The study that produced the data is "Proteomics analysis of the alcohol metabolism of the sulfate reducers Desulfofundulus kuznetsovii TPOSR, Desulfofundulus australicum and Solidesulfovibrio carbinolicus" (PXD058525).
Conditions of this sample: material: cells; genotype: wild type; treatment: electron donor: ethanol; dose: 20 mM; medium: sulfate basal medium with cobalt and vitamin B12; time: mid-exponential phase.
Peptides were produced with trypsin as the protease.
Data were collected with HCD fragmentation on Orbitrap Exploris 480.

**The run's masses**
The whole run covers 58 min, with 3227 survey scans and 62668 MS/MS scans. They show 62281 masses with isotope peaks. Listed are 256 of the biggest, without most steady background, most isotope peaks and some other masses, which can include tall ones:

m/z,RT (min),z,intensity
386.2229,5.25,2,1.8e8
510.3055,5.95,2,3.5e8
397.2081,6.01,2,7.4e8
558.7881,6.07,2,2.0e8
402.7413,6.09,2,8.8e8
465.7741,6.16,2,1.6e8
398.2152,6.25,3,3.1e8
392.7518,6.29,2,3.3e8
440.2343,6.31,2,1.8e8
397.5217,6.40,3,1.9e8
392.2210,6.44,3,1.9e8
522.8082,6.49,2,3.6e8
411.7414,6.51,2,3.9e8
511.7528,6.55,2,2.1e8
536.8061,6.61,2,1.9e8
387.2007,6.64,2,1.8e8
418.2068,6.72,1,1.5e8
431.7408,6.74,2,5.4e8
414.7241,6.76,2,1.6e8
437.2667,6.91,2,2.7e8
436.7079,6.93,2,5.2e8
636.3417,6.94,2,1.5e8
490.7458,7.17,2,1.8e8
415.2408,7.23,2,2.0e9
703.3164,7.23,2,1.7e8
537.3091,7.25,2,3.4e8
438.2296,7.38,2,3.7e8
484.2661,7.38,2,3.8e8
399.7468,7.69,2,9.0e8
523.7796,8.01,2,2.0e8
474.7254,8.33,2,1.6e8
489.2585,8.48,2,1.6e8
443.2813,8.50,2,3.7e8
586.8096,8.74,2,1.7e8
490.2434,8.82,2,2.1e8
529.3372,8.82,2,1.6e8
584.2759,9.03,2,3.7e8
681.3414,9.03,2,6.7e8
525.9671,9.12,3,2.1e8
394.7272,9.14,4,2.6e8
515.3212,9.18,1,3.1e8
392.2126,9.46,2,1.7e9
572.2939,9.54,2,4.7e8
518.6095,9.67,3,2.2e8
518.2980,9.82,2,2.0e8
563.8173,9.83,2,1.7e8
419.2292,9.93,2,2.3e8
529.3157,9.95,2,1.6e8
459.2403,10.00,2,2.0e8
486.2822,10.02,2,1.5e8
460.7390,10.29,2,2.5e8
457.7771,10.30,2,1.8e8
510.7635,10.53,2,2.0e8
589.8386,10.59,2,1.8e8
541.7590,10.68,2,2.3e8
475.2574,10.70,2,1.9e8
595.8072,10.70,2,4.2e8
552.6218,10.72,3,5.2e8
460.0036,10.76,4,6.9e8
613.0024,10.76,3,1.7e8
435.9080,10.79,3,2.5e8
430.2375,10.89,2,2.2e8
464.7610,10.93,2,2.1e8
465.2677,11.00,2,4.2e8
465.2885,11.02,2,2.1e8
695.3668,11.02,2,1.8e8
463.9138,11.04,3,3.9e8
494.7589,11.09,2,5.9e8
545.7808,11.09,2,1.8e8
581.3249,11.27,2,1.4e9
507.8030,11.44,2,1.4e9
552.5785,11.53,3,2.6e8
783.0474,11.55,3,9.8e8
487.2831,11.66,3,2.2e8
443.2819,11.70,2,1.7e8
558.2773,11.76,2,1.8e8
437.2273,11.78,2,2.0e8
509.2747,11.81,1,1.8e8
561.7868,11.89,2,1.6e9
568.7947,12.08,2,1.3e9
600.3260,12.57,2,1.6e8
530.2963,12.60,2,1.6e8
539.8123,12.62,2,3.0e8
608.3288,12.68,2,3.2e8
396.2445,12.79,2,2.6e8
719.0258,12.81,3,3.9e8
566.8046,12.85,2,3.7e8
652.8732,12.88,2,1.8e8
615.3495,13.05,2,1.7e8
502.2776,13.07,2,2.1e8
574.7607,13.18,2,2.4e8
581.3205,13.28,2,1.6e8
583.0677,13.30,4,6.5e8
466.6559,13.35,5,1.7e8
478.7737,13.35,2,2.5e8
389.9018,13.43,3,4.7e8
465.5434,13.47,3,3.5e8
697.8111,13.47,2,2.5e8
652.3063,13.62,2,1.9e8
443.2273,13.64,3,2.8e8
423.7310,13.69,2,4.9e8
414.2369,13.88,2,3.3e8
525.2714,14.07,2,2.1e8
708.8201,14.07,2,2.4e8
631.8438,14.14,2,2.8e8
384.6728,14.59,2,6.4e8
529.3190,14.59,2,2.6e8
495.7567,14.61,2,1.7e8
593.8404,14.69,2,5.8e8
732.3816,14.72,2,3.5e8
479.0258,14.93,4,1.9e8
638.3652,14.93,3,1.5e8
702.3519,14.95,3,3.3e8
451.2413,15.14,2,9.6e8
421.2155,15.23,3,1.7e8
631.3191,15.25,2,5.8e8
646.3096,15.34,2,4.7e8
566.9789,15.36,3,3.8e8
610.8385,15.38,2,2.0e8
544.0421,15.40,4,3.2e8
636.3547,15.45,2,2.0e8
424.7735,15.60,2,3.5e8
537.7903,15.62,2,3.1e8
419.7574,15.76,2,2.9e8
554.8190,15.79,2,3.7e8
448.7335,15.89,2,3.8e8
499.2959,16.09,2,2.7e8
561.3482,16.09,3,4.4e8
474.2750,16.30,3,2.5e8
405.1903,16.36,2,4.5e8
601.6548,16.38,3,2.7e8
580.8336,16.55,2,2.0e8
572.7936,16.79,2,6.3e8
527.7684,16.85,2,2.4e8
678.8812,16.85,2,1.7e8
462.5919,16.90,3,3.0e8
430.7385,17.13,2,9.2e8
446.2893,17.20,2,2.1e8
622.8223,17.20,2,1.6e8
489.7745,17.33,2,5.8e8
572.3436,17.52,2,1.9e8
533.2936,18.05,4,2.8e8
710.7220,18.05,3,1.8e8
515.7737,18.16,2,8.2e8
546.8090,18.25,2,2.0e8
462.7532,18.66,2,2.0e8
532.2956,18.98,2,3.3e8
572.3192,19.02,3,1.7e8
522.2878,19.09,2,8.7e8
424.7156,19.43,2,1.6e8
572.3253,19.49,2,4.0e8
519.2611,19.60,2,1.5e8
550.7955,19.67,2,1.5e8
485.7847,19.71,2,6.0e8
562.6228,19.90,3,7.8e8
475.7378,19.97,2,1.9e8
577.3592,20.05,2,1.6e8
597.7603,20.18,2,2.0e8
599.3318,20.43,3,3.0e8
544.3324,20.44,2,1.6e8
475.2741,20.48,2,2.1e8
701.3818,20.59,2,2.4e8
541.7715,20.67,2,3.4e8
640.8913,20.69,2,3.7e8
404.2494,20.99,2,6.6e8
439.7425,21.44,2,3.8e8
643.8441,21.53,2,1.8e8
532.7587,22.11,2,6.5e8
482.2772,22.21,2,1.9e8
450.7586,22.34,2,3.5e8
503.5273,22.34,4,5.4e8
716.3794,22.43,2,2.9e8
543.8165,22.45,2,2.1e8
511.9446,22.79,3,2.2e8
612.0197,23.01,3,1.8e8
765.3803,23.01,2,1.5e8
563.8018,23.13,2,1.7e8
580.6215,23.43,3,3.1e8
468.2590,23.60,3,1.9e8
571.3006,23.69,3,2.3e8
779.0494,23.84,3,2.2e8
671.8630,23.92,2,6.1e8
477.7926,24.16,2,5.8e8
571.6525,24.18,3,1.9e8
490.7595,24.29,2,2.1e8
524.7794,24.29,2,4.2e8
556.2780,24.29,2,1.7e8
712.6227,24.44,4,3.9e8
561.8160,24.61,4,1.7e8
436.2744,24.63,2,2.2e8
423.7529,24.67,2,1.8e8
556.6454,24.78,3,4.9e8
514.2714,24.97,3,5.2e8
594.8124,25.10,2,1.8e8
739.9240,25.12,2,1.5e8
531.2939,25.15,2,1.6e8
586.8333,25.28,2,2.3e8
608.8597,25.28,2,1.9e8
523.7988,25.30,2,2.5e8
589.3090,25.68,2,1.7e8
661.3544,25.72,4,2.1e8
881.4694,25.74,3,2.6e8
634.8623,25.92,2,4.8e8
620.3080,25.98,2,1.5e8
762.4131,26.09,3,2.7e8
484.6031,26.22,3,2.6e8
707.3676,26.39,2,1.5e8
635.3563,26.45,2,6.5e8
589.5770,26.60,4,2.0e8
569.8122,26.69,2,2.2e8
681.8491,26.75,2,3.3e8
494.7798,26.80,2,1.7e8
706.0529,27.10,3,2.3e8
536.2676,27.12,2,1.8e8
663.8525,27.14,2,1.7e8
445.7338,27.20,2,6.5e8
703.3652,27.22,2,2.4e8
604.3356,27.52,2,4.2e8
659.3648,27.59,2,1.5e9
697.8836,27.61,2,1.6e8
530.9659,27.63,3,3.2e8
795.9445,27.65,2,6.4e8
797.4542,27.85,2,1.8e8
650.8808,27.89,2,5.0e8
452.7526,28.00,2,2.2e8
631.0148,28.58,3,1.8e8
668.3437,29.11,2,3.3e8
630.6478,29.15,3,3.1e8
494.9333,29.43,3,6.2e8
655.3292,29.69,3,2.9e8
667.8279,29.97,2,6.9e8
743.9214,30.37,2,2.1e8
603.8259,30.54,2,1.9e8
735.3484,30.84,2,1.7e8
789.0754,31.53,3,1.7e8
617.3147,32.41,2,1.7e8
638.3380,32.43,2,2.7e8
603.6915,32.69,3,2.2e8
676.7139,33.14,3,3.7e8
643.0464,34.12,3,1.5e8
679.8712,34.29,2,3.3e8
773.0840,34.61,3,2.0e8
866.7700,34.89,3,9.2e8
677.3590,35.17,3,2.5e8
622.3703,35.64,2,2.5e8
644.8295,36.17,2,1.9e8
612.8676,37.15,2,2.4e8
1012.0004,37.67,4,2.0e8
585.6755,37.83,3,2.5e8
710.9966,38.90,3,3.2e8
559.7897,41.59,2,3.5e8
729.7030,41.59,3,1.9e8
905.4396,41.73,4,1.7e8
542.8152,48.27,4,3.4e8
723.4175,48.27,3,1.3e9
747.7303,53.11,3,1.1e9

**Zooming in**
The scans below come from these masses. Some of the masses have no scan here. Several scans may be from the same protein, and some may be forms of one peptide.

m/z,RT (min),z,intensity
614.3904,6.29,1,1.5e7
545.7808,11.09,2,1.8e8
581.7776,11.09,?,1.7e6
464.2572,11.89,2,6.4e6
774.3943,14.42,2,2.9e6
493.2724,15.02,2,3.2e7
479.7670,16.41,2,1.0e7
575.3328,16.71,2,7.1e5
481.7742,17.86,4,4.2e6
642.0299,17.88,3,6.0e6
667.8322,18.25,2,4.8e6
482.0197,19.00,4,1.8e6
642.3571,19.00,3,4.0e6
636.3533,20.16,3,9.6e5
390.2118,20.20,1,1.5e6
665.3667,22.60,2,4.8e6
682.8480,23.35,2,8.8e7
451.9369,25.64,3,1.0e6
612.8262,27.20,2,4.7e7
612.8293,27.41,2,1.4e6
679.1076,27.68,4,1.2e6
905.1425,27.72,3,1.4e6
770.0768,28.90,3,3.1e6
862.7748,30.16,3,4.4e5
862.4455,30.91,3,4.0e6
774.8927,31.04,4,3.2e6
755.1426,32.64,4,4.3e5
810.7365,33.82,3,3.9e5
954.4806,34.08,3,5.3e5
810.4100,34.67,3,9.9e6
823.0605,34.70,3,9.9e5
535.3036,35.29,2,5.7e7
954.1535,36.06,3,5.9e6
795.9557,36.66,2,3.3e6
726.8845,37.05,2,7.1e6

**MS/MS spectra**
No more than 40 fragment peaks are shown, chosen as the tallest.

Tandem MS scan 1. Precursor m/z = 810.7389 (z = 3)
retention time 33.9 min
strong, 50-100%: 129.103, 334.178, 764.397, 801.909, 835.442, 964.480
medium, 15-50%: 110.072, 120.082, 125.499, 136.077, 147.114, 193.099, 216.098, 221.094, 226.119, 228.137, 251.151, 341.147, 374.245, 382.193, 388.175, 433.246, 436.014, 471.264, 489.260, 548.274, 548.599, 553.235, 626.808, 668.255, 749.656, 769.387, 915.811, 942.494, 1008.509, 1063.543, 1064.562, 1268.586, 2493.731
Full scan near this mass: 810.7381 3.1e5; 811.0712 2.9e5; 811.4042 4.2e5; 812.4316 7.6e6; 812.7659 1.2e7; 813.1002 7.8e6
Possible sequences:
  GYLVDPDPQDPAVVEAFQN[Deamidated]GAVK, very high
Peak assignments: y1 (147.114); y4 (374.245); y5 (489.260); y7 (764.397); y8 (835.442); y9 (964.480); y10 (1063.543); b2 (221.094); b3 (334.178); b4 (433.246); b5 (548.274); b12 (1268.586); y1-H2O (129.103); a2 (193.099); internal-PQ (226.119); internal-GAV (228.137); internal-DPQ (341.147); imm F (120.082); imm Y (136.077)

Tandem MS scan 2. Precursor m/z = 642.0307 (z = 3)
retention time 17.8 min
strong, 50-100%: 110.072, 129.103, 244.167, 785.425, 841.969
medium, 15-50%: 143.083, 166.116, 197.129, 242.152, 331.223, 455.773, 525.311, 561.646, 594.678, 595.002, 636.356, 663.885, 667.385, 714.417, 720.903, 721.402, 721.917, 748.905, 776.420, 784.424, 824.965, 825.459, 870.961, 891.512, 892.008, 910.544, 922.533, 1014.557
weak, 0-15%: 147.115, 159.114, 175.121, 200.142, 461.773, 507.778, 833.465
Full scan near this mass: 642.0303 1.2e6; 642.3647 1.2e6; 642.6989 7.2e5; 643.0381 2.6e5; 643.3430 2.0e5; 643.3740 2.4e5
Possible sequences:
  AAVIENGKITAAPELDRR, high
Peak assignments: y1 (175.121); y2 (331.223); y2++ (166.116); y6 (785.425); y12++ (663.885); y13++ (720.903); y15++ (841.969); y15+++ (561.646); y16++ (891.512); b2 (143.083); b3 (242.152); y14-H2O++ (776.420); y15-NH3++ (833.465); precursor-NH3+++ (636.356); y13++ isotope (721.402); y16++ isotope (892.008)

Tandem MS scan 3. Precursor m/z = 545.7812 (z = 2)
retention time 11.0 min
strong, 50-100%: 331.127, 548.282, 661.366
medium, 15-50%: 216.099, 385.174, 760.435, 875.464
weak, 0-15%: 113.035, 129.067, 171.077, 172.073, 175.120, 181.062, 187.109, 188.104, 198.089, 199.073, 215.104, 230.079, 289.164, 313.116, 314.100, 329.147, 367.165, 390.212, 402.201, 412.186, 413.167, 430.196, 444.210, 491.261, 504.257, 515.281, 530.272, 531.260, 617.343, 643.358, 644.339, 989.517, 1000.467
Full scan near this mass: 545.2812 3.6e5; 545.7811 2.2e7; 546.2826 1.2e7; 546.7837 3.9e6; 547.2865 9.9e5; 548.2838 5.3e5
Possible sequences:
  TNDVLGTTNR, very high
Peak assignments: y1 (175.120); y2 (289.164); y3 (390.212); y4 (491.261); y5 (548.282); y6 (661.366); y7 (760.435); y8 (875.464); y9 (989.517); b2 (216.099); b3 (331.127); b4 (430.196); y5-H2O (530.272); y5-NH3 (531.260); y6-H2O (643.358); y6-NH3 (644.339); b2-H2O (198.089); b2-NH3 (199.073); b3-H2O (313.116); b3-NH3 (314.100); b4-H2O (412.186); b4-NH3 (413.167); a2 (188.104); a4 (402.201); internal-DV-CO (187.109); internal-DV (215.104); internal-ND (230.079); internal-NDV (329.147)

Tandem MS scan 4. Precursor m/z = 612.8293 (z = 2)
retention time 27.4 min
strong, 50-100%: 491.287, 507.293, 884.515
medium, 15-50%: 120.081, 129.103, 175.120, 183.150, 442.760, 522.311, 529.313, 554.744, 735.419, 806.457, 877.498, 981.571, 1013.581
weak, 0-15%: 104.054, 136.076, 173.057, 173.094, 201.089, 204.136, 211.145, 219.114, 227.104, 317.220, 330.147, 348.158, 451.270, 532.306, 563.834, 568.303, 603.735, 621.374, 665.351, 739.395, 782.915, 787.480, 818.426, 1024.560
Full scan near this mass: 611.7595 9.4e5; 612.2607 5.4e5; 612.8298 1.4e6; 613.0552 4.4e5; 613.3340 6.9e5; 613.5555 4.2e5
Possible sequences:
  EAFAANVAYLR, very high
Peak assignments: y1 (175.120); y3 (451.270); y4 (522.311); y5 (621.374); y6 (735.419); y7 (806.457); y8 (877.498); y9 (1024.560); b2 (201.089); b3 (348.158); b3-H2O (330.147); a2 (173.094); imm F (120.081); imm Y (136.076)

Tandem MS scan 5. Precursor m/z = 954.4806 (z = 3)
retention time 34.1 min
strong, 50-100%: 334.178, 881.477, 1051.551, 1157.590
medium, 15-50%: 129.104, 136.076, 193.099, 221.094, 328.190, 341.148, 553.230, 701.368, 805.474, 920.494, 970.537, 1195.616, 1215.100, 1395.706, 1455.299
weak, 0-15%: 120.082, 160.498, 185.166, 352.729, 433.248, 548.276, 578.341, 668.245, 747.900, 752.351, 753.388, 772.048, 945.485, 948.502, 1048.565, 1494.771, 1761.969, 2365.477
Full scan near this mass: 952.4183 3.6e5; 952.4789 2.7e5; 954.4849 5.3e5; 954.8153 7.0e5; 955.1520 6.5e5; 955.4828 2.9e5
Compared with scan 1, the neutral mass is about 431.23 Da heavier. Shared peaks include scan 1's b2, b3, b4 and b5. Shifted by that mass: that scan's y1 to 578.341 (y5 here), y4 to 805.474 (y8 here), y5 to 920.494 (y9 here), y7 to 1195.616 (y11 here), y9 to 1395.706 (y13 here).
Possible sequences:
  GYLVDPDPQDPAVVEAFQN[Deamidated]GAVKGFAR, very high
Peak assignments: y5 (578.341); y8 (805.474); y9 (920.494); y10 (1048.565); y11 (1195.616); y13 (1395.706); y14 (1494.771); y14++ (747.900); y17 (1761.969); y17++ (881.477); y20++ (1051.551); y22++ (1157.590); y23++ (1215.100); b2 (221.094); b3 (334.178); b4 (433.248); b5 (548.276); a2 (193.099); internal-LVD (328.190); internal-DPQ (341.148); internal-PDPQD (553.230); imm F (120.082); imm Y (136.076)

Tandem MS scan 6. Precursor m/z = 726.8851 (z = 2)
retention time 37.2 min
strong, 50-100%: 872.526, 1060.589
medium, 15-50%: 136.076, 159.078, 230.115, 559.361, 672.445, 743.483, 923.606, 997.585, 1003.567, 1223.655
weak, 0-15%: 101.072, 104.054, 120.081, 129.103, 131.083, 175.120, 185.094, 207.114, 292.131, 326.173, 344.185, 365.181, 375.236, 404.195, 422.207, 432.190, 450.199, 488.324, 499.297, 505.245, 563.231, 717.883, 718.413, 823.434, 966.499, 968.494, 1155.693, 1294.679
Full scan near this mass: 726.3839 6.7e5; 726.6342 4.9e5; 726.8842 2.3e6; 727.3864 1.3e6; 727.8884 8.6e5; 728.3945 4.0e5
Possible sequences:
  TGAYGMEALALSLR, very high
Peak assignments: y1 (175.120); y3 (375.236); y4 (488.324); y5 (559.361); y6 (672.445); y7 (743.483); y8 (872.526); y9 (1003.567); y10 (1060.589); y11 (1223.655); b2 (159.078); b3 (230.115); b5 (450.199); b5-H2O (432.190); b6-H2O (563.231); a2 (131.083); a5 (422.207); precursor-H2O++ (717.883); internal-GAY (292.131); imm M (104.054); imm Y (136.076)

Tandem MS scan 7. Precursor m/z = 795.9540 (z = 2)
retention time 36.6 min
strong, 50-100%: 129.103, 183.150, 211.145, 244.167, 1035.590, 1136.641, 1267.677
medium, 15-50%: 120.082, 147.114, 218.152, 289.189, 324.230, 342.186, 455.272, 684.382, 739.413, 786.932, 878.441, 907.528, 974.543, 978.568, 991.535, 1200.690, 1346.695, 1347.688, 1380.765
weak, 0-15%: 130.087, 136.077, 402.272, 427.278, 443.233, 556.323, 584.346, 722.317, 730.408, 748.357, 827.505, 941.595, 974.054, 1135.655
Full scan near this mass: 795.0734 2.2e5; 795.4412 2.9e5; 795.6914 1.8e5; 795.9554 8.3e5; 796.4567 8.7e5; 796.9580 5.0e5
Possible sequences:
  LPLMTGALGSTFIAAK, very high
Peak assignments: y1 (147.114); y2 (218.152); y3 (289.189); y4 (402.272); y9 (907.528); y10 (978.568); y11 (1035.590); y12 (1136.641); y13 (1267.677); y14 (1380.765); y15++ (739.413); b2 (211.145); b3 (324.230); b4 (455.272); b5 (556.323); b7 (684.382); y1-H2O (129.103); y1-NH3 (130.087); y15-H2O++ (730.408); a2 (183.150); a4 (427.278); internal-PLM (342.186); internal-PLMT (443.233); imm F (120.082)

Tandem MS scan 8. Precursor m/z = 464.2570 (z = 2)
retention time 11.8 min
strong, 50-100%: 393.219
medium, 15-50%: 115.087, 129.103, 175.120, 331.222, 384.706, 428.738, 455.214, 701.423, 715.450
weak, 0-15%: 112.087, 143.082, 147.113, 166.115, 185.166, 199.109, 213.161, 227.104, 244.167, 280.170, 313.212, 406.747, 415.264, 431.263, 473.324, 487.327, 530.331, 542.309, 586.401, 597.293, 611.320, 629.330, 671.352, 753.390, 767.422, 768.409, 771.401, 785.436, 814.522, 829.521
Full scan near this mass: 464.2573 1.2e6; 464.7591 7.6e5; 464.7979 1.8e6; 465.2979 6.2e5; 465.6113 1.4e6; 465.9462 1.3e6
Compared with scan 2, this peptide measures about 996.57 Da lighter. Shared peaks include that scan's b2, y1, y2 and y6. Moved by the same mass, divided by the ion's charge: scan 2's y16++ to 393.219 (y6++ here).
Possible sequences:
  AAPELDRR, very high
Peak assignments: y1 (175.120); y2 (331.222); y4++ (280.170); y6 (785.436); y6++ (393.219); y7++ (428.738); b2 (143.082); b6 (597.293); b7 (753.390); y2-H2O (313.212); y4-NH3 (542.309); y5-NH3 (671.352); y6-H2O (767.422); y6-NH3 (768.409); y6-NH3++ (384.706); a2 (115.087); internal-PE-CO (199.109); internal-PE (227.104); internal-PELD (455.214); internal-PELDR (611.320); imm R-NH3 (112.087)

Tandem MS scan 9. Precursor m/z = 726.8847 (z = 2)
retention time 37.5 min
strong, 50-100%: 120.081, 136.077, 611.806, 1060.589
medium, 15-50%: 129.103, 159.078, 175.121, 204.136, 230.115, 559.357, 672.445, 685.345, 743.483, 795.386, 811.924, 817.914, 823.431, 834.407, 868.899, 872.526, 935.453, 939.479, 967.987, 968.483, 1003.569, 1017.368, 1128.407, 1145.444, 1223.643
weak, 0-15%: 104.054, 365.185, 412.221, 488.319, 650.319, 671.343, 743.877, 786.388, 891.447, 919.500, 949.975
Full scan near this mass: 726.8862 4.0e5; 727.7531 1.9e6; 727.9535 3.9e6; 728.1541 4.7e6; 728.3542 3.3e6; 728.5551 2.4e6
The same precursor as scan 6 and at about the same time. Shared peaks include that scan's y4, y5, y6, y7, y8, y9, y10 and y11.
Possible sequences:
  TGAYGMEALALSLR, very high
Peak assignments: y1 (175.121); y4 (488.319); y5 (559.357); y6 (672.445); y7 (743.483); y8 (872.526); y9 (1003.569); y10 (1060.589); y11 (1223.643); b2 (159.078); b3 (230.115); imm M (104.054); imm Y (136.077)

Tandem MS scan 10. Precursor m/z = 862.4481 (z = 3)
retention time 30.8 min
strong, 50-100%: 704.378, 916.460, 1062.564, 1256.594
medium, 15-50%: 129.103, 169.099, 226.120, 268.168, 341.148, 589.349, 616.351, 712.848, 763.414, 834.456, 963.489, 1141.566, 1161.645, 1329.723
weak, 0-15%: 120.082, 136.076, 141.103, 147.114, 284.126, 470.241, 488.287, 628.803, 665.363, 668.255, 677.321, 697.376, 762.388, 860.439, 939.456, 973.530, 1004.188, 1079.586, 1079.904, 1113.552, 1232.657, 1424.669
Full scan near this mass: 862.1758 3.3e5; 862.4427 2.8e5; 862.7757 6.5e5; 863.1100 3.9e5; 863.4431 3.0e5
Possible sequences:
  RGYLVDPDPQDPAVVEAFQNGAVK, very high
Peak assignments: y1 (147.114); y5 (488.287); y6 (616.351); y7 (763.414); y8 (834.456); y9 (963.489); y10 (1062.564); y11 (1161.645); y12 (1232.657); y13 (1329.723); y13++ (665.363); b5 (589.349); b6 (704.378); b8 (916.460); b10 (1141.566); b11 (1256.594); b11++ (628.803); b12++ (677.321); b13 (1424.669); b13++ (712.848); b14++ (762.388); y1-H2O (129.103); internal-PA-CO (141.103); internal-PA (169.099); internal-PQ (226.120); internal-PAV (268.168); internal-DPA (284.126); internal-DPQ (341.148); imm F (120.082); imm Y (136.076)

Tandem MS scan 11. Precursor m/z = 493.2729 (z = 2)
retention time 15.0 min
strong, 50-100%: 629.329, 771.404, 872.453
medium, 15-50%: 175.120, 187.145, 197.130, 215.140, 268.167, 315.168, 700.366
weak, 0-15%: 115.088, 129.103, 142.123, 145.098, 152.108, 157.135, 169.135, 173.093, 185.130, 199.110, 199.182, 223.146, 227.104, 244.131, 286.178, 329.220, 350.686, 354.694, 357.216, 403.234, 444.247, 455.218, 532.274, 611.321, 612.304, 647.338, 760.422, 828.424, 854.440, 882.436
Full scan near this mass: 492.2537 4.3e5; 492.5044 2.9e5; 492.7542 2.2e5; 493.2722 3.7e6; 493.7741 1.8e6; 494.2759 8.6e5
Possible sequences:
  ITAAPELDR, very high
Peak assignments: y1 (175.120); y3 (403.234); y4 (532.274); y5 (629.329); y5++ (315.168); y6 (700.366); y6++ (350.686); y7 (771.404); y8 (872.453); b2 (215.140); b3 (286.178); b4 (357.216); y5-H2O (611.321); y5-NH3 (612.304); y8-H2O (854.440); b2-H2O (197.130); b3-H2O (268.167); a2 (187.145); a4 (329.220); internal-TA-CO (145.098); internal-TA (173.093); internal-PE-CO (199.110); internal-PE (227.104); internal-TAA (244.131); internal-PELD (455.218)

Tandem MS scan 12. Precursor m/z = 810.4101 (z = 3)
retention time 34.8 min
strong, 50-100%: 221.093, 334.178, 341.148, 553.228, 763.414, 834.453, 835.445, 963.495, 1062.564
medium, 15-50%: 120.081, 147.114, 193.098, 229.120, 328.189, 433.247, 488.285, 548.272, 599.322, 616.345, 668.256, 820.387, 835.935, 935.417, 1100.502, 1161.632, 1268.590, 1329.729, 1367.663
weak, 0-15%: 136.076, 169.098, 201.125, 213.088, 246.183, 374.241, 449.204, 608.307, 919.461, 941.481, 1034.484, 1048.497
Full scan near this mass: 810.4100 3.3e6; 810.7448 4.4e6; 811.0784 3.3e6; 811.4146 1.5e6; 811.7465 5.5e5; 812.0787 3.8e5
Against scan 1, this peptide measures about 0.99 Da lighter. Shared peaks include that scan's b2, b3, b4, b5, b12, y1 and y4. Shifted by that mass: scan 1's y5 to 488.285, y7 to 763.414, y8 to 834.453, y9 to 963.495, y10 to 1062.564.
Possible sequences:
  GYLVDPDPQDPAVVEAFQNGAVK, very high
Peak assignments: y1 (147.114); y2 (246.183); y4 (374.241); y5 (488.285); y6 (616.345); y7 (763.414); y8 (834.453); y9 (963.495); y10 (1062.564); y11 (1161.632); y13 (1329.729); y18++ (941.481); b2 (221.093); b3 (334.178); b4 (433.247); b5 (548.272); b10 (1100.502); b12 (1268.590); b13 (1367.663); y6-NH3 (599.322); a2 (193.098); internal-PA (169.098); internal-VE-CO (201.125); internal-DP (213.088); internal-VE (229.120); internal-LVD (328.189); internal-DPQ (341.148); internal-PDPQD (553.228); internal-PQDPAV (608.307); imm F (120.081); imm Y (136.076)

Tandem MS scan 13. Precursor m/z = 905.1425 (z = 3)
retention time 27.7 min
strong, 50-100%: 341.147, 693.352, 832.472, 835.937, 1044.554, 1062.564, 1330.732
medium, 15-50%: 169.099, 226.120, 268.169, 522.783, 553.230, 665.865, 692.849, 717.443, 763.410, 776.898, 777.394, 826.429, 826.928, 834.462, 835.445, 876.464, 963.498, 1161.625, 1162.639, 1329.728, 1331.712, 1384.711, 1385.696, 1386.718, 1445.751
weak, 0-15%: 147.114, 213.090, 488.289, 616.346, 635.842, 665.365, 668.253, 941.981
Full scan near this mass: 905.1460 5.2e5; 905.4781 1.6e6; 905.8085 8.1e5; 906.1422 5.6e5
Against scan 10, the neutral mass is about 128.08 Da heavier. Recurring here: that scan's y6, y7, y8, y9, y10, y11, y13 and y13++. Moved by the same mass, divided by the ion's charge: scan 10's b5 to 717.443 (b6 here), b6 to 832.472 (b7 here), b8 to 1044.554 (b9 here), b11++ to 692.849 (b12++ here), b13++ to 776.898 (b14++ here).
Possible sequences:
  KRGYLVDPDPQDPAVVEAFQNGAVK, very high
Peak assignments: y1 (147.114); y5 (488.289); y6 (616.346); y7 (763.410); y8 (834.462); y9 (963.498); y10 (1062.564); y11 (1161.625); y13 (1329.728); y13++ (665.365); y16++ (835.445); b6 (717.443); b7 (832.472); b9 (1044.554); b9++ (522.783); b12 (1384.711); b12++ (692.849); b14++ (776.898); b15++ (826.429); y16-NH3++ (826.928); internal-PA (169.099); internal-DP (213.090); internal-PQ (226.120); internal-PAV (268.169); internal-DPQ (341.147); internal-PDPQD (553.230); y13++ isotope (665.865); b12++ isotope (693.352); b14++ isotope (777.394); y13 isotope (1330.732)

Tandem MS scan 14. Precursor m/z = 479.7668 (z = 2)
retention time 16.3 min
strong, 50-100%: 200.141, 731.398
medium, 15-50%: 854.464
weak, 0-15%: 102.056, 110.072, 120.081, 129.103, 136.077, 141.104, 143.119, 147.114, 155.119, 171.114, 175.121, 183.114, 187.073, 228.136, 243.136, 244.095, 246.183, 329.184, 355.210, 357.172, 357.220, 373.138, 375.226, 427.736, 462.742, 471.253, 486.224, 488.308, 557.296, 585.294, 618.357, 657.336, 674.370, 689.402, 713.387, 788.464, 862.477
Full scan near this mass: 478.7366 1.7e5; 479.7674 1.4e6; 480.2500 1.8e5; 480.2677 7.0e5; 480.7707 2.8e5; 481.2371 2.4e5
Possible sequences:
  NIGGEIEVK, very high
Peak assignments: y1 (147.114); y2 (246.183); y3 (375.226); y4 (488.308); y6 (674.370); y7 (731.398); b2 (228.136); y1-H2O (129.103); y3-H2O (357.220); y7-H2O (713.387); a2 (200.141); precursor-NH3++ (471.253); internal-IG-CO (143.119); internal-IG (171.114); internal-GE (187.073); internal-EI (243.136); internal-GGE (244.095); imm E (102.056)

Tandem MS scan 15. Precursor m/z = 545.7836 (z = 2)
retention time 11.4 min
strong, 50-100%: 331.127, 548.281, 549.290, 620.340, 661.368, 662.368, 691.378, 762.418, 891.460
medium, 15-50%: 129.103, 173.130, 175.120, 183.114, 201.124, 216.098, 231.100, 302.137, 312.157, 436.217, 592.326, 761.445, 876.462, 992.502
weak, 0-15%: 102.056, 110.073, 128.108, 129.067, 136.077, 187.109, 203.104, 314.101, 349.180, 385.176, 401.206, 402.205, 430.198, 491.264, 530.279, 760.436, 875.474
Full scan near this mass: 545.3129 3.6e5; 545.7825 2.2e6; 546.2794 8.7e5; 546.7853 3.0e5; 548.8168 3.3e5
Same precursor as scan 3 and at about the same time. Recurring here: scan 3's b3, b4, y1, y4, y5, y6, y7 and y8.
Possible sequences:
  TNDVLGTTNR, very high
Peak assignments: y1 (175.120); y4 (491.264); y5 (548.281); y6 (661.368); y7 (760.436); y8 (875.474); b2 (216.098); b3 (331.127); b4 (430.198); y5-H2O (530.279); b3-NH3 (314.101)

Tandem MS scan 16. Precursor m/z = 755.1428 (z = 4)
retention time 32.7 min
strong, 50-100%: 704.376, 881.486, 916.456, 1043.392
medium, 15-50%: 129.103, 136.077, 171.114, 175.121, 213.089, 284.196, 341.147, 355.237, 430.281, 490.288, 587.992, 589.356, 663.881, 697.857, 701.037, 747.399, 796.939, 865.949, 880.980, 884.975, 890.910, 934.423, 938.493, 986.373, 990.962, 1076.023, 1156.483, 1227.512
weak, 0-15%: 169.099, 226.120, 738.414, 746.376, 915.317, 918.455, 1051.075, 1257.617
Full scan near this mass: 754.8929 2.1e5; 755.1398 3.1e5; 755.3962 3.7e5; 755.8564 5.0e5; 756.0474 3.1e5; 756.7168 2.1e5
Possible sequences:
  RGYLVDPDPQDPAVVEAFQNGAVKGFAR via the M+1 peak, high
Peak assignments: y1 (175.121); y14++ (747.399); y15++ (796.939); y17++ (880.980); y18++ (938.493); y20+++ (701.037); b5 (589.356); b6 (704.376); b8 (916.456); internal-DPQ (341.147); imm Y (136.077); y17++ isotope (881.486)

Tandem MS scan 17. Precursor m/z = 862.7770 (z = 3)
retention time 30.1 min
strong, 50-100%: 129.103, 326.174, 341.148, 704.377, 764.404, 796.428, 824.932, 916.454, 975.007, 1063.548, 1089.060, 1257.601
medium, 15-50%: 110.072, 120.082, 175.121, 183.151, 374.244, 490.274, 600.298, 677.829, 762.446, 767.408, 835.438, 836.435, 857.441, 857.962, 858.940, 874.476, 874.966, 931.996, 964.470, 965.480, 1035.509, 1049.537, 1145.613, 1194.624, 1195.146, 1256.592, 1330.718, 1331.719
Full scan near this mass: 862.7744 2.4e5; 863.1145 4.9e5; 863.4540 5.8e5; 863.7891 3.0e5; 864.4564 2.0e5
Against scan 10, this peptide measures about 0.99 Da heavier. Shared peaks include that scan's b6, b8 and b11. Shifted by that mass: that scan's y7 to 764.404, y8 to 835.438, y9 to 964.470, y10 to 1063.548, y13 to 1330.718.
Possible sequences:
  RGYLVDPDPQDPAVVEAFQN[Deamidated]GAVK, high
Peak assignments: y4 (374.244); y7 (764.404); y8 (835.438); y9 (964.470); y10 (1063.548); y13 (1330.718); b4 (490.274); b6 (704.377); b8 (916.454); b11 (1256.592); b19++ (1049.537); y1-H2O (129.103); y6-NH3 (600.298); y11-NH3 (1145.613); internal-DPQ (341.148); imm F (120.082); b11 isotope (1257.601); y13 isotope (1331.719)

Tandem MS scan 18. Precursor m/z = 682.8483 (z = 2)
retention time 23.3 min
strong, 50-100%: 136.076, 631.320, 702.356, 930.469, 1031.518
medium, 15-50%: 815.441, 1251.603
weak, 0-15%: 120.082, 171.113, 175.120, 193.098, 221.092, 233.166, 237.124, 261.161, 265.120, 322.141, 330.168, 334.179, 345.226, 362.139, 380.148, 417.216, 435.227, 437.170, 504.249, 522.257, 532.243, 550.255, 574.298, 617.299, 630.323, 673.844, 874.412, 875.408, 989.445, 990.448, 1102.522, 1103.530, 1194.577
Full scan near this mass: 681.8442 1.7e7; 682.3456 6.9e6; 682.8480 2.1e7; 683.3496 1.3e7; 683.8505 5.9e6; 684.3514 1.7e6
Possible sequences:
  LGYTDLAGNDAVR, very high
Peak assignments: y1 (175.120); y3 (345.226); y5 (574.298); y6 (631.320); y7 (702.356); y8 (815.441); y9 (930.469); y10 (1031.518); y11 (1194.577); y12 (1251.603); b2 (171.113); b3 (334.179); b4 (435.227); b5 (550.255); y12-H2O++ (617.299); b4-H2O (417.216); b5-H2O (532.243); a5 (522.257); precursor-H2O++ (673.844); internal-GY-CO (193.098); internal-GY (221.092); internal-YT-CO (237.124); internal-YT (265.120); internal-GYT (322.141); internal-TDL (330.168); internal-YTD-H2O (362.139); internal-YTD (380.148); internal-GYTD (437.170); imm Y (136.076)

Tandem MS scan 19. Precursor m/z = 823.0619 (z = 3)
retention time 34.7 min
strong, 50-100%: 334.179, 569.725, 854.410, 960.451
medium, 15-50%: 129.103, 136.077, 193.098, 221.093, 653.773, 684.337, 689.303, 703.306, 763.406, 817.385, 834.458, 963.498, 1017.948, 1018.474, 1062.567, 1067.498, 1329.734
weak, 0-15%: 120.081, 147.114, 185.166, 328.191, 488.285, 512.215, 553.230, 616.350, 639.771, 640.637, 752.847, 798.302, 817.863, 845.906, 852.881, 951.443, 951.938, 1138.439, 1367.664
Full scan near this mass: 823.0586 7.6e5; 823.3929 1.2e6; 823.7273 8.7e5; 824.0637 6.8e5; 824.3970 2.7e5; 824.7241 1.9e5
Relative to scan 12, this peptide measures about 37.96 Da heavier. Shared peaks include that scan's y1, y5, y6, y7, y8, y9, y10 and y13. Moved by the same mass, divided by the ion's charge: scan 12's b10 to 1138.439, y18++ to 960.451.
Possible sequences:
  GYLVDPDPQDPAVVEAFQNGAVK + a potassium ion in place of a proton (+37.956 Da) (site open), high
Peak assignments: y1 (147.114); y5 (488.285); y6 (616.350); y7 (763.406); y8 (834.458); y9 (963.498); y10 (1062.567); y13 (1329.734); y18++ (960.451); y19++ (1017.948); y20++ (1067.498); b2 (221.093); b3 (334.179); b7 (798.302); b10 (1138.439); y1-H2O (129.103); y18-H2O++ (951.443); y18-NH3++ (951.938); a2 (193.098); precursor-NH3+++ (817.385); internal-LVD (328.191); imm F (120.081); imm Y (136.077)

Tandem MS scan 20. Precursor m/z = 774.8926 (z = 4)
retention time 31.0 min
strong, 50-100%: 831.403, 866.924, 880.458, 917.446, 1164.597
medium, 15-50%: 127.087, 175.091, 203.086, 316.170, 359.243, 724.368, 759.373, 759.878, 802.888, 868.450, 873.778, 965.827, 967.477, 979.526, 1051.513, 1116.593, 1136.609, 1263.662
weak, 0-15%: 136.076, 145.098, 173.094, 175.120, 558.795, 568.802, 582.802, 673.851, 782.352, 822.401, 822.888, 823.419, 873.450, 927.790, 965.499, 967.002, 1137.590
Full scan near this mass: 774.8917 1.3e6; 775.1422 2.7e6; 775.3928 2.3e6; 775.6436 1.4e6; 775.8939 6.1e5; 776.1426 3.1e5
Possible sequences:
  AMLYPRDFGIVTAGSGNTEHVGVSYDALR, very high
Peak assignments: y1 (175.120); y3 (359.243); y6 (724.368); y8 (880.458); y9 (979.526); y10 (1116.593); y10++ (558.795); y12++ (673.851); y14++ (759.373); y15++ (802.888); y16++ (831.403); y17++ (866.924); y18++ (917.446); y25+++ (873.450); y26+++ (927.790); y27+++ (965.499); b2 (203.086); b3 (316.170); b9 (1051.513); b10 (1164.597); b10++ (582.802); b11 (1263.662); y16-H2O++ (822.401); y16-NH3++ (822.888); a2 (175.091); internal-TA-CO (145.098); internal-TA (173.094); imm Y (136.076); y14++ isotope (759.878); y25+++ isotope (873.778); y27+++ isotope (965.827)

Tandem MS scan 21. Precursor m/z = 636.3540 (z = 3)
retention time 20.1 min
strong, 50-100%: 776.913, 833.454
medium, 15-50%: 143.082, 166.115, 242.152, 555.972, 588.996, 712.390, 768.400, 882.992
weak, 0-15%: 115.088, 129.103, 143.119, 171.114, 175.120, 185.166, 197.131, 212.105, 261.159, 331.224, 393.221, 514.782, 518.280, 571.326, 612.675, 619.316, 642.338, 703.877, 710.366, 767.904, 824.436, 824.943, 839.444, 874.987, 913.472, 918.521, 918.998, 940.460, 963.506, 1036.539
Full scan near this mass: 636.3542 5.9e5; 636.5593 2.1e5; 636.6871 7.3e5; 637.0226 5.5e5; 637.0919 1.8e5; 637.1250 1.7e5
Relative to scan 2, the neutral mass is about 17.03 Da lighter. Shared peaks include scan 2's b2, b3, y1, y2 and y2++. Shifted by that mass, divided by the ion's charge: that scan's y13++ to 712.390, y15++ to 833.454, y15+++ to 555.972, y16++ to 882.992.
Possible sequences:
  AAVIEN[Ammonia-loss]GKITAAPELDRR, moderate
Peak assignments: y1 (175.120); y2 (331.224); y2++ (166.115); y6++ (393.221); y9++ (514.782); y10++ (571.326); y13++ (712.390); y14++ (776.913); y15++ (833.454); y15+++ (555.972); y16++ (882.992); y16+++ (588.996); y17+++ (612.675); b2 (143.082); b3 (242.152); y6-NH3 (768.400); y7-NH3 (839.444); y13-NH3++ (703.877); y14-H2O++ (767.904); y15-NH3++ (824.943); a2 (115.088); internal-AV-CO (143.119); internal-AV (171.114)

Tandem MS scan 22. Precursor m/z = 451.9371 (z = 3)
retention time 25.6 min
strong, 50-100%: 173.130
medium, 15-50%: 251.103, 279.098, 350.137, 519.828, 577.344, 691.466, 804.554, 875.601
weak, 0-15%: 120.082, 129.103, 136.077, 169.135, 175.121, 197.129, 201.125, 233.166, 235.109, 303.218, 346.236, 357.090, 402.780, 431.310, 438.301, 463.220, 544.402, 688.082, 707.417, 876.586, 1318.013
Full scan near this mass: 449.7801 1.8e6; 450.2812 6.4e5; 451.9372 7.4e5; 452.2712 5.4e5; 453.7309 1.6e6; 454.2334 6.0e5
Possible sequences:
  SLDYALFLKKR, very high
Peak assignments: y1 (175.121); y2 (303.218); y3 (431.310); y4 (544.402); y5 (691.466); y5++ (346.236); y6 (804.554); y6++ (402.780); y7 (875.601); y7++ (438.301); y8++ (519.828); y9++ (577.344); b2 (201.125); a2 (173.130); internal-YA (235.109); internal-DY-CO (251.103); internal-DY (279.098); internal-DYA (350.137); internal-LDYA (463.220); imm F (120.082); imm Y (136.077)

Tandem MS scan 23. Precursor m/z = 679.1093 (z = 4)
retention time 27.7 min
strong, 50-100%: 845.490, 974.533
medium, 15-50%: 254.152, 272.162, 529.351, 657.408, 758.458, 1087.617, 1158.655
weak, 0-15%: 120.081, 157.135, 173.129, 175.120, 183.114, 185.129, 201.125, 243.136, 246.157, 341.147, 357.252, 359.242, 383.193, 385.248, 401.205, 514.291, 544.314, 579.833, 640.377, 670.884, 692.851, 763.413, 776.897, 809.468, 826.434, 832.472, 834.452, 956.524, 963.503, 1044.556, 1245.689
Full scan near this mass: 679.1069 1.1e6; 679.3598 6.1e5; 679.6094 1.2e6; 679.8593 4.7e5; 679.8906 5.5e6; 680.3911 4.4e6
The same neutral mass as scan 13, at another charge and at about the same time. Recurring here: scan 13's b7, b9, b12++, b14++, b15++, y7, y8 and y9.
Possible sequences:
  KRGYLVDPDPQDPAVVEAFQNGAVK, high
Peak assignments: y7 (763.413); y8 (834.452); y9 (963.503); b7 (832.472); b9 (1044.556); b12++ (692.851); b14++ (776.897); b15++ (826.434); imm F (120.081)
Likely interfering peptide: LSALESTQGLLAR/2 at m/z 679.89, with y1 (175.120); b2 (201.125); y2 (246.157); b3 (272.162); y3 (359.242); b4 (385.248); b5 (514.291); y5 (529.351); y6 (657.408); y7 (758.458); y8 (845.490); y9 (974.533); y10 (1087.617); y11 (1158.655); y12 (1245.689)

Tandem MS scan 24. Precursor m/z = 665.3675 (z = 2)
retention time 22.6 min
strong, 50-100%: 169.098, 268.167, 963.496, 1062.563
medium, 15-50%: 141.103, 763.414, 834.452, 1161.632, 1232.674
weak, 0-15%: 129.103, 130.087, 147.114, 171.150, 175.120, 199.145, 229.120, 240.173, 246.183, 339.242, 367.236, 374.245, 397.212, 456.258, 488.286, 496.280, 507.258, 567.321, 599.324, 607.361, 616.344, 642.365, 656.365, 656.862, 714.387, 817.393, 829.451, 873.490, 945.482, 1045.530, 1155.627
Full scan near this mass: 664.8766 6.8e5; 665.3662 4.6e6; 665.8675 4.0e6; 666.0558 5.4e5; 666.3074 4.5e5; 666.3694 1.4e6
Against scan 12, the neutral mass is about 1099.49 Da lighter. The peaks in common include scan 12's y4, y5, y6, y7, y8, y9, y10 and y11. Moved by the same mass: that scan's b12 to 169.098 (b2 here), b13 to 268.167 (b3 here).
Possible sequences:
  PAVVEAFQNGAVK, very high
Peak assignments: y1 (147.114); y2 (246.183); y4 (374.245); y5 (488.286); y6 (616.344); y7 (763.414); y8 (834.452); y9 (963.496); y10 (1062.563); y11 (1161.632); y12 (1232.674); b2 (169.098); b3 (268.167); b4 (367.236); b5 (496.280); b6 (567.321); b7 (714.387); y1-H2O (129.103); y1-NH3 (130.087); y6-NH3 (599.324); y9-H2O (945.482); y10-NH3 (1045.530); a2 (141.103); a3 (240.173); a4 (339.242); precursor-H2O++ (656.365); internal-VV-CO (171.150); internal-VV (199.145); internal-VE (229.120); precursor-H2O++ isotope (656.862)

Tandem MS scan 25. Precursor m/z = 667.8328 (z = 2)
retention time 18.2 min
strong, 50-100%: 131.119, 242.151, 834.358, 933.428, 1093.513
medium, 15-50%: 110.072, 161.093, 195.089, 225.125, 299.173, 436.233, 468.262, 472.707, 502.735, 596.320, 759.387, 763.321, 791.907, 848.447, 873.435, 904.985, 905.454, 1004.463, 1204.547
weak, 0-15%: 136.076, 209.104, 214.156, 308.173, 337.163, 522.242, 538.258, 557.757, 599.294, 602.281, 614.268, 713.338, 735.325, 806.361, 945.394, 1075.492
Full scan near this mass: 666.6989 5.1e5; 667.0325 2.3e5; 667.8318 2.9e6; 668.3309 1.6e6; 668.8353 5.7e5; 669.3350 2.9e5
Possible sequences:
  IQGYNYGAHAVAA, very high
Peak assignments: y2 (161.093); y5 (468.262); y7 (596.320); y8 (759.387); y9 (873.435); y11 (1093.513); b2 (242.151); b3 (299.173); b9 (1004.463); b9++ (502.735); b10 (1075.492); b10++ (538.258); y12-NH3 (1204.547); b2-NH3 (225.125); a2 (214.156); internal-AH (209.104); internal-HAV (308.173); internal-GAHA (337.163); imm H (110.072); imm Y (136.076)

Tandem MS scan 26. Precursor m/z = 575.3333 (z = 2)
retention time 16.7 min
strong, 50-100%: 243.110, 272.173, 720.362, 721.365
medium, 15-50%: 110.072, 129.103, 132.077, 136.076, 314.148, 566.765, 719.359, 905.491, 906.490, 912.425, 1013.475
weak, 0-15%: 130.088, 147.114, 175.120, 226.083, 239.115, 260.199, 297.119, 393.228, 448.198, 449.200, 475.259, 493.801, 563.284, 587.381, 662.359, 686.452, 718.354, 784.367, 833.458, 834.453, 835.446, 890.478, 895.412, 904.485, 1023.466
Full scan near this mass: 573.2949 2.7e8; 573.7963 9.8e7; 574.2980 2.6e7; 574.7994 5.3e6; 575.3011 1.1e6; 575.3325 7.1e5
Possible sequences:
  YGDKVVVELK, high
Peak assignments: y1 (147.114); y2 (260.199); y5 (587.381); y6 (686.452); y9++ (493.801); b5 (563.284); b6 (662.359); b8 (890.478); y1-H2O (129.103); y1-NH3 (130.088); imm Y (136.076)
Likely interfering peptide: HTQFEDFAR/2 at m/z 575.77, with y1 (175.120); b2 (239.115); y3 (393.228); y6 (784.367); y7 (912.425); y8 (1013.475)

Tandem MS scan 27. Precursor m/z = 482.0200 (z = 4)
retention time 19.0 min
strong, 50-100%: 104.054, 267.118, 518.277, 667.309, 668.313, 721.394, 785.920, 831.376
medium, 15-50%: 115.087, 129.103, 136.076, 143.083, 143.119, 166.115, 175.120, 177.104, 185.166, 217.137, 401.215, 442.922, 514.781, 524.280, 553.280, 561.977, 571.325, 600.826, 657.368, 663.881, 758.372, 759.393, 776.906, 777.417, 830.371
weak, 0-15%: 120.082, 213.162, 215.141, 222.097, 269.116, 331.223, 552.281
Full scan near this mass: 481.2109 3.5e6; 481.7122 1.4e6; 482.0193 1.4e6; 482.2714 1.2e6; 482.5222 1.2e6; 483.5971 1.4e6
Compared with scan 2, the neutral mass is about 0.98 Da heavier. Shared peaks include scan 2's b2, y1, y2, y2++ and y12++. Moved by the same mass, divided by the ion's charge: that scan's y13++ to 721.394, y15+++ to 561.977.
Possible sequences:
  AAVIEN[Deamidated]GKITAAPELDRR, very high
Peak assignments: y1 (175.120); y2 (331.223); y2++ (166.115); y9++ (514.781); y10++ (571.325); y12++ (663.881); y12+++ (442.922); y13++ (721.394); y14++ (785.920); y14+++ (524.280); y15+++ (561.977); b2 (143.083); y14-H2O++ (776.906); a2 (115.087)

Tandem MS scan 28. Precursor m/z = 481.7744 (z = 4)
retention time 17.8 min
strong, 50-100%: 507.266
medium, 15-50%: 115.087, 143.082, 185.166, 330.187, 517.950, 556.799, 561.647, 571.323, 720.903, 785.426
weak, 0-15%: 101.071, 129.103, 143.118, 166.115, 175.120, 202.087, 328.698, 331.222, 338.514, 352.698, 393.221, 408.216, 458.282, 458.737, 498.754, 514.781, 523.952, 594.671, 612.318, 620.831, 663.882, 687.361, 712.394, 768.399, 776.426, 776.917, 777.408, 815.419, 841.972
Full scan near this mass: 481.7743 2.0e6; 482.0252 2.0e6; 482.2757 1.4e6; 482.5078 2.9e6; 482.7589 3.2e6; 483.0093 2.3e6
The same neutral mass as scan 2, in a different charge state and at about the same time. Shared peaks include scan 2's y1, y2, y2++, y6, y12++, y13++, y15++ and y15+++.
Possible sequences:
  AAVIENGKITAAPELDRR, very high
Peak assignments: y1 (175.120); y2 (331.222); y2++ (166.115); y6 (785.426); y6++ (393.221); y9++ (514.781); y10++ (571.323); y12++ (663.882); y13++ (720.903); y14+++ (523.952); y15++ (841.972); y15+++ (561.647); y16+++ (594.671); b2 (143.082); y6-NH3 (768.399); y13-NH3++ (712.394); y14-H2O++ (776.426); y14-NH3++ (776.917); a2 (115.087)

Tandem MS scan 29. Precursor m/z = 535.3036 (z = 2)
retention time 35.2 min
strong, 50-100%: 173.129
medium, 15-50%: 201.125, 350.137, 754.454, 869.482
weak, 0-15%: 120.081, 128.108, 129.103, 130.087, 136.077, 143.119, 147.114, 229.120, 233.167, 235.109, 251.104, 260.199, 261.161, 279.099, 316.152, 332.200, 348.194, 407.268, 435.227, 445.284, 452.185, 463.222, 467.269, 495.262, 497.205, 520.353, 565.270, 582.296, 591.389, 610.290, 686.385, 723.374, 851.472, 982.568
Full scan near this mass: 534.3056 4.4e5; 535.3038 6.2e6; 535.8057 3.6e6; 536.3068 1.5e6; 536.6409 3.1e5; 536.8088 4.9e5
Relative to scan 22, the neutral mass is about 284.20 Da lighter. The peaks in common include that scan's b2. Shifted by that mass: that scan's y3 to 147.114 (y1 here), y4 to 260.199 (y2 here), y5 to 407.268 (y3 here), y6 to 520.353 (y4 here).
Possible sequences:
  SLDYALFLK, very high
Peak assignments: y1 (147.114); y2 (260.199); y3 (407.268); y4 (520.353); y5 (591.389); y6 (754.454); y7 (869.482); y8 (982.568); b2 (201.125); b3 (316.152); y1-H2O (129.103); y1-NH3 (130.087); y7-H2O (851.472); a2 (173.129); internal-LD (229.120); internal-LF-CO (233.167); internal-YA (235.109); internal-DY-CO (251.104); internal-LF (261.161); internal-DY (279.099); internal-ALF (332.200); internal-YAL (348.194); internal-DYA (350.137); internal-ALFL (445.284); internal-LDYA (463.222); internal-YALF (495.262); imm F (120.081); imm Y (136.077)

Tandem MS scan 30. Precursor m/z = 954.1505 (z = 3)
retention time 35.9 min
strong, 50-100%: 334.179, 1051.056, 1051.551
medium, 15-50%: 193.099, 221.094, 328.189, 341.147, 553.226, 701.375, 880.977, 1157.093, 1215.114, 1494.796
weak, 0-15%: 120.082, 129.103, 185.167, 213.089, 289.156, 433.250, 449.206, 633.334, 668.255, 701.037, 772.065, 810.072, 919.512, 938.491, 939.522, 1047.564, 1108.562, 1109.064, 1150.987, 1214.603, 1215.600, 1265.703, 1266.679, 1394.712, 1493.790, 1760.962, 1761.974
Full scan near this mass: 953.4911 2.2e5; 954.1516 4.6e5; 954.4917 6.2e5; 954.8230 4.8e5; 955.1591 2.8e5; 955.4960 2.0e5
Compared with scan 5, the neutral mass is about 0.99 Da lighter. Recurring here: that scan's b2, b3 and b4. Shifted by that mass: that scan's y9 to 919.512, y10 to 1047.564, y13 to 1394.712, y14 to 1493.790, y17 to 1760.962.
Possible sequences:
  GYLVDPDPQDPAVVEAFQNGAVKGFAR, very high
Peak assignments: y9 (919.512); y10 (1047.564); y12++ (633.334); y13 (1394.712); y14 (1493.790); y17 (1760.962); y17++ (880.977); y18++ (938.491); y20++ (1051.056); y21++ (1108.562); y22++ (1157.093); y23++ (1214.603); b2 (221.094); b3 (334.179); b4 (433.250); a2 (193.099); internal-DP (213.089); internal-LVD (328.189); internal-DPQ (341.147); internal-PDPQD (553.226); imm F (120.082); y20++ isotope (1051.551); y21++ isotope (1109.064); y23++ isotope (1215.114); y14 isotope (1494.796); y17 isotope (1761.974)

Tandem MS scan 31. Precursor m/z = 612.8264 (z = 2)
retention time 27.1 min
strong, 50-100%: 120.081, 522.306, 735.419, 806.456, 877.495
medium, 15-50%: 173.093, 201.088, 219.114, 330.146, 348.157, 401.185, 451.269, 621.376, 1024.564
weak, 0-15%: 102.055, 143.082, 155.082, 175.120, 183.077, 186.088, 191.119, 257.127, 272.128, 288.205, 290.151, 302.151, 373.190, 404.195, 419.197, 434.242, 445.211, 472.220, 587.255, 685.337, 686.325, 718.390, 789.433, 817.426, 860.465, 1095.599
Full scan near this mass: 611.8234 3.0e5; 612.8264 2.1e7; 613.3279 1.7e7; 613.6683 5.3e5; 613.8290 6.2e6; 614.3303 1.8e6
Same precursor as scan 4 and at about the same time. Shared peaks include scan 4's y1, y3, y4, y5, y6, y7, y8 and y9.
Possible sequences:
  EAFAANVAYLR, very high
Peak assignments: y1 (175.120); y2 (288.205); y3 (451.269); y4 (522.306); y5 (621.376); y6 (735.419); y7 (806.456); y8 (877.495); y9 (1024.564); y10 (1095.599); b2 (201.088); b3 (348.157); b4 (419.197); y3-NH3 (434.242); y6-NH3 (718.390); y7-NH3 (789.433); y8-NH3 (860.465); b2-H2O (183.077); b3-H2O (330.146); b4-H2O (401.185); b5-H2O (472.220); b6-NH3 (587.255); b7-H2O (685.337); b7-NH3 (686.325); a1 (102.055); a2 (173.093); internal-AA (143.082); internal-AN (186.088); internal-AF-CO (191.119); internal-AF (219.114); internal-AAN (257.127); internal-AFA (290.151); internal-FAAN (404.195); imm F (120.081)

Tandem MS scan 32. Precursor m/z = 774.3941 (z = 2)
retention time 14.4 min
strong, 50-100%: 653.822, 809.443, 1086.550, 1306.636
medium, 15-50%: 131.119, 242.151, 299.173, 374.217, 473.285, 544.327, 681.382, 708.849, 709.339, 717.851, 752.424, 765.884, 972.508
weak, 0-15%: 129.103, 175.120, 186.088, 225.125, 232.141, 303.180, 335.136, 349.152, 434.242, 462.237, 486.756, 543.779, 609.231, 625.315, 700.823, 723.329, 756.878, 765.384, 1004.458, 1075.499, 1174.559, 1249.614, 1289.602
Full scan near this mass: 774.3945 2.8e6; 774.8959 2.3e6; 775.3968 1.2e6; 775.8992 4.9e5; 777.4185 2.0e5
Relative to scan 25, the neutral mass is about 213.12 Da heavier. The peaks in common include scan 25's b2, b3, b9 and b10. Moved by the same mass: scan 25's y2 to 374.217 (y4 here), y5 to 681.382 (y7 here), y7 to 809.443 (y9 here), y8 to 972.508 (y10 here), y9 to 1086.550 (y11 here).
Possible sequences:
  IQGYNYGAHAVAAGR, very high
Peak assignments: y1 (175.120); y2 (232.141); y3 (303.180); y4 (374.217); y5 (473.285); y6 (544.327); y7 (681.382); y8 (752.424); y9 (809.443); y10 (972.508); y10++ (486.756); y11 (1086.550); y11++ (543.779); y12 (1249.614); y12++ (625.315); y13 (1306.636); y13++ (653.822); y14++ (717.851); b2 (242.151); b3 (299.173); b4 (462.237); b9 (1004.458); b10 (1075.499); y13-NH3 (1289.602); y14-NH3++ (709.339); b2-NH3 (225.125); a4 (434.242); precursor-H2O++ (765.384); precursor-NH3++ (765.884); internal-QG (186.088); internal-GYN (335.136); internal-QGY (349.152)

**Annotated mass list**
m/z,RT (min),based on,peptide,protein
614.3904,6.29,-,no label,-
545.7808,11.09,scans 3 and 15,TNDVLGTTNR,FMN-binding glutamate synthase family protein (A0A4P6HPT4)
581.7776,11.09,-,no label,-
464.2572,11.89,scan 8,AAPELDRR,FMN-binding glutamate synthase family protein (A0A4P6HPT4)
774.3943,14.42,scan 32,IQGYNYGAHAVAAGR,FMN-binding glutamate synthase family protein (A0A4P6HPT4)
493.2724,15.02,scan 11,ITAAPELDR,FMN-binding glutamate synthase family protein (A0A4P6HPT4)
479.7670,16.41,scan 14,NIGGEIEVK,FMN-binding glutamate synthase family protein (A0A4P6HPT4)
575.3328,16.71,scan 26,YGDKVVVELK,FMN-binding glutamate synthase family protein (A0A4P6HPT4)
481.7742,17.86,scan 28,AAVIENGKITAAPELDRR,FMN-binding glutamate synthase family protein (A0A4P6HPT4)
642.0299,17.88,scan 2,AAVIENGKITAAPELDRR,FMN-binding glutamate synthase family protein (A0A4P6HPT4)
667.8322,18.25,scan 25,IQGYNYGAHAVAA,FMN-binding glutamate synthase family protein (A0A4P6HPT4)
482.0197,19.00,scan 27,AAVIEN[Deamidated]GKITAAPELDRR,FMN-binding glutamate synthase family protein (A0A4P6HPT4)
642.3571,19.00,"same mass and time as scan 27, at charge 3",AAVIEN[Deamidated]GKITAAPELDRR,FMN-binding glutamate synthase family protein (A0A4P6HPT4)
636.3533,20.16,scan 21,AAVIEN[Ammonia-loss]GKITAAPELDRR (uncertain),"FMN-binding glutamate synthase family protein (A0A4P6HPT4), if the peptide is right"
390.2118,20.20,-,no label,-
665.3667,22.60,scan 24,PAVVEAFQNGAVK,FMN-binding glutamate synthase family protein (A0A4P6HPT4)
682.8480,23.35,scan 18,LGYTDLAGNDAVR,FMN-binding glutamate synthase family protein (A0A4P6HPT4)
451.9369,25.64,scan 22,SLDYALFLKKR,FMN-binding glutamate synthase family protein (A0A4P6HPT4)
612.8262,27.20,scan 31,EAFAANVAYLR,FMN-binding glutamate synthase family protein (A0A4P6HPT4)
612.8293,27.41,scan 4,EAFAANVAYLR,FMN-binding glutamate synthase family protein (A0A4P6HPT4)
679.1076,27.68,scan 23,KRGYLVDPDPQDPAVVEAFQNGAVK,FMN-binding glutamate synthase family protein (A0A4P6HPT4)
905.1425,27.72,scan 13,KRGYLVDPDPQDPAVVEAFQNGAVK,FMN-binding glutamate synthase family protein (A0A4P6HPT4)
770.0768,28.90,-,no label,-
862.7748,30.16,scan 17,RGYLVDPDPQDPAVVEAFQN[Deamidated]GAVK,FMN-binding glutamate synthase family protein (A0A4P6HPT4)
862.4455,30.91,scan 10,RGYLVDPDPQDPAVVEAFQNGAVK,FMN-binding glutamate synthase family protein (A0A4P6HPT4)
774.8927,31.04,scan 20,AMLYPRDFGIVTAGSGNTEHVGVSYDALR,FMN-binding glutamate synthase family protein (A0A4P6HPT4)
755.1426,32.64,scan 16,RGYLVDPDPQDPAVVEAFQNGAVKGFAR via the M+1 peak,FMN-binding glutamate synthase family protein (A0A4P6HPT4)
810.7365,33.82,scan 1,GYLVDPDPQDPAVVEAFQN[Deamidated]GAVK,FMN-binding glutamate synthase family protein (A0A4P6HPT4)
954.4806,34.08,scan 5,GYLVDPDPQDPAVVEAFQN[Deamidated]GAVKGFAR,FMN-binding glutamate synthase family protein (A0A4P6HPT4)
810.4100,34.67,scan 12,GYLVDPDPQDPAVVEAFQNGAVK,FMN-binding glutamate synthase family protein (A0A4P6HPT4)
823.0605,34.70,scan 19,GYLVDPDPQDPAVVEAFQNGAVK with a potassium ion in place of a proton (+37.956 Da) (unlocalised),FMN-binding glutamate synthase family protein (A0A4P6HPT4)
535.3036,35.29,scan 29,SLDYALFLK,FMN-binding glutamate synthase family protein (A0A4P6HPT4)
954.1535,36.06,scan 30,GYLVDPDPQDPAVVEAFQNGAVKGFAR,FMN-binding glutamate synthase family protein (A0A4P6HPT4)
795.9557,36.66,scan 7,LPLMTGALGSTFIAAK,FMN-binding glutamate synthase family protein (A0A4P6HPT4)
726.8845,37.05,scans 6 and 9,TGAYGMEALALSLR,FMN-binding glutamate synthase family protein (A0A4P6HPT4)

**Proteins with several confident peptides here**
- Scans 1, 2, 3, 4, 5, 6, 7, 8, 9, 10, 11, 12, 13, 14, 15, 16, 17, 18, 19, 20, 22, 23, 24, 25, 26, 27, 28, 29, 30, 31 and 32: 21 peptides of FMN-binding glutamate synthase family protein (C3Y92_08075, A0A4P6HPT4, Solidesulfovibrio carbinolicus). These scans cover residues 7-16, 47-90, 116-131, 159-176, 211-220, 227-273, 277-300 and 311-324 of its 544 residues. Scan 21 may belong here too.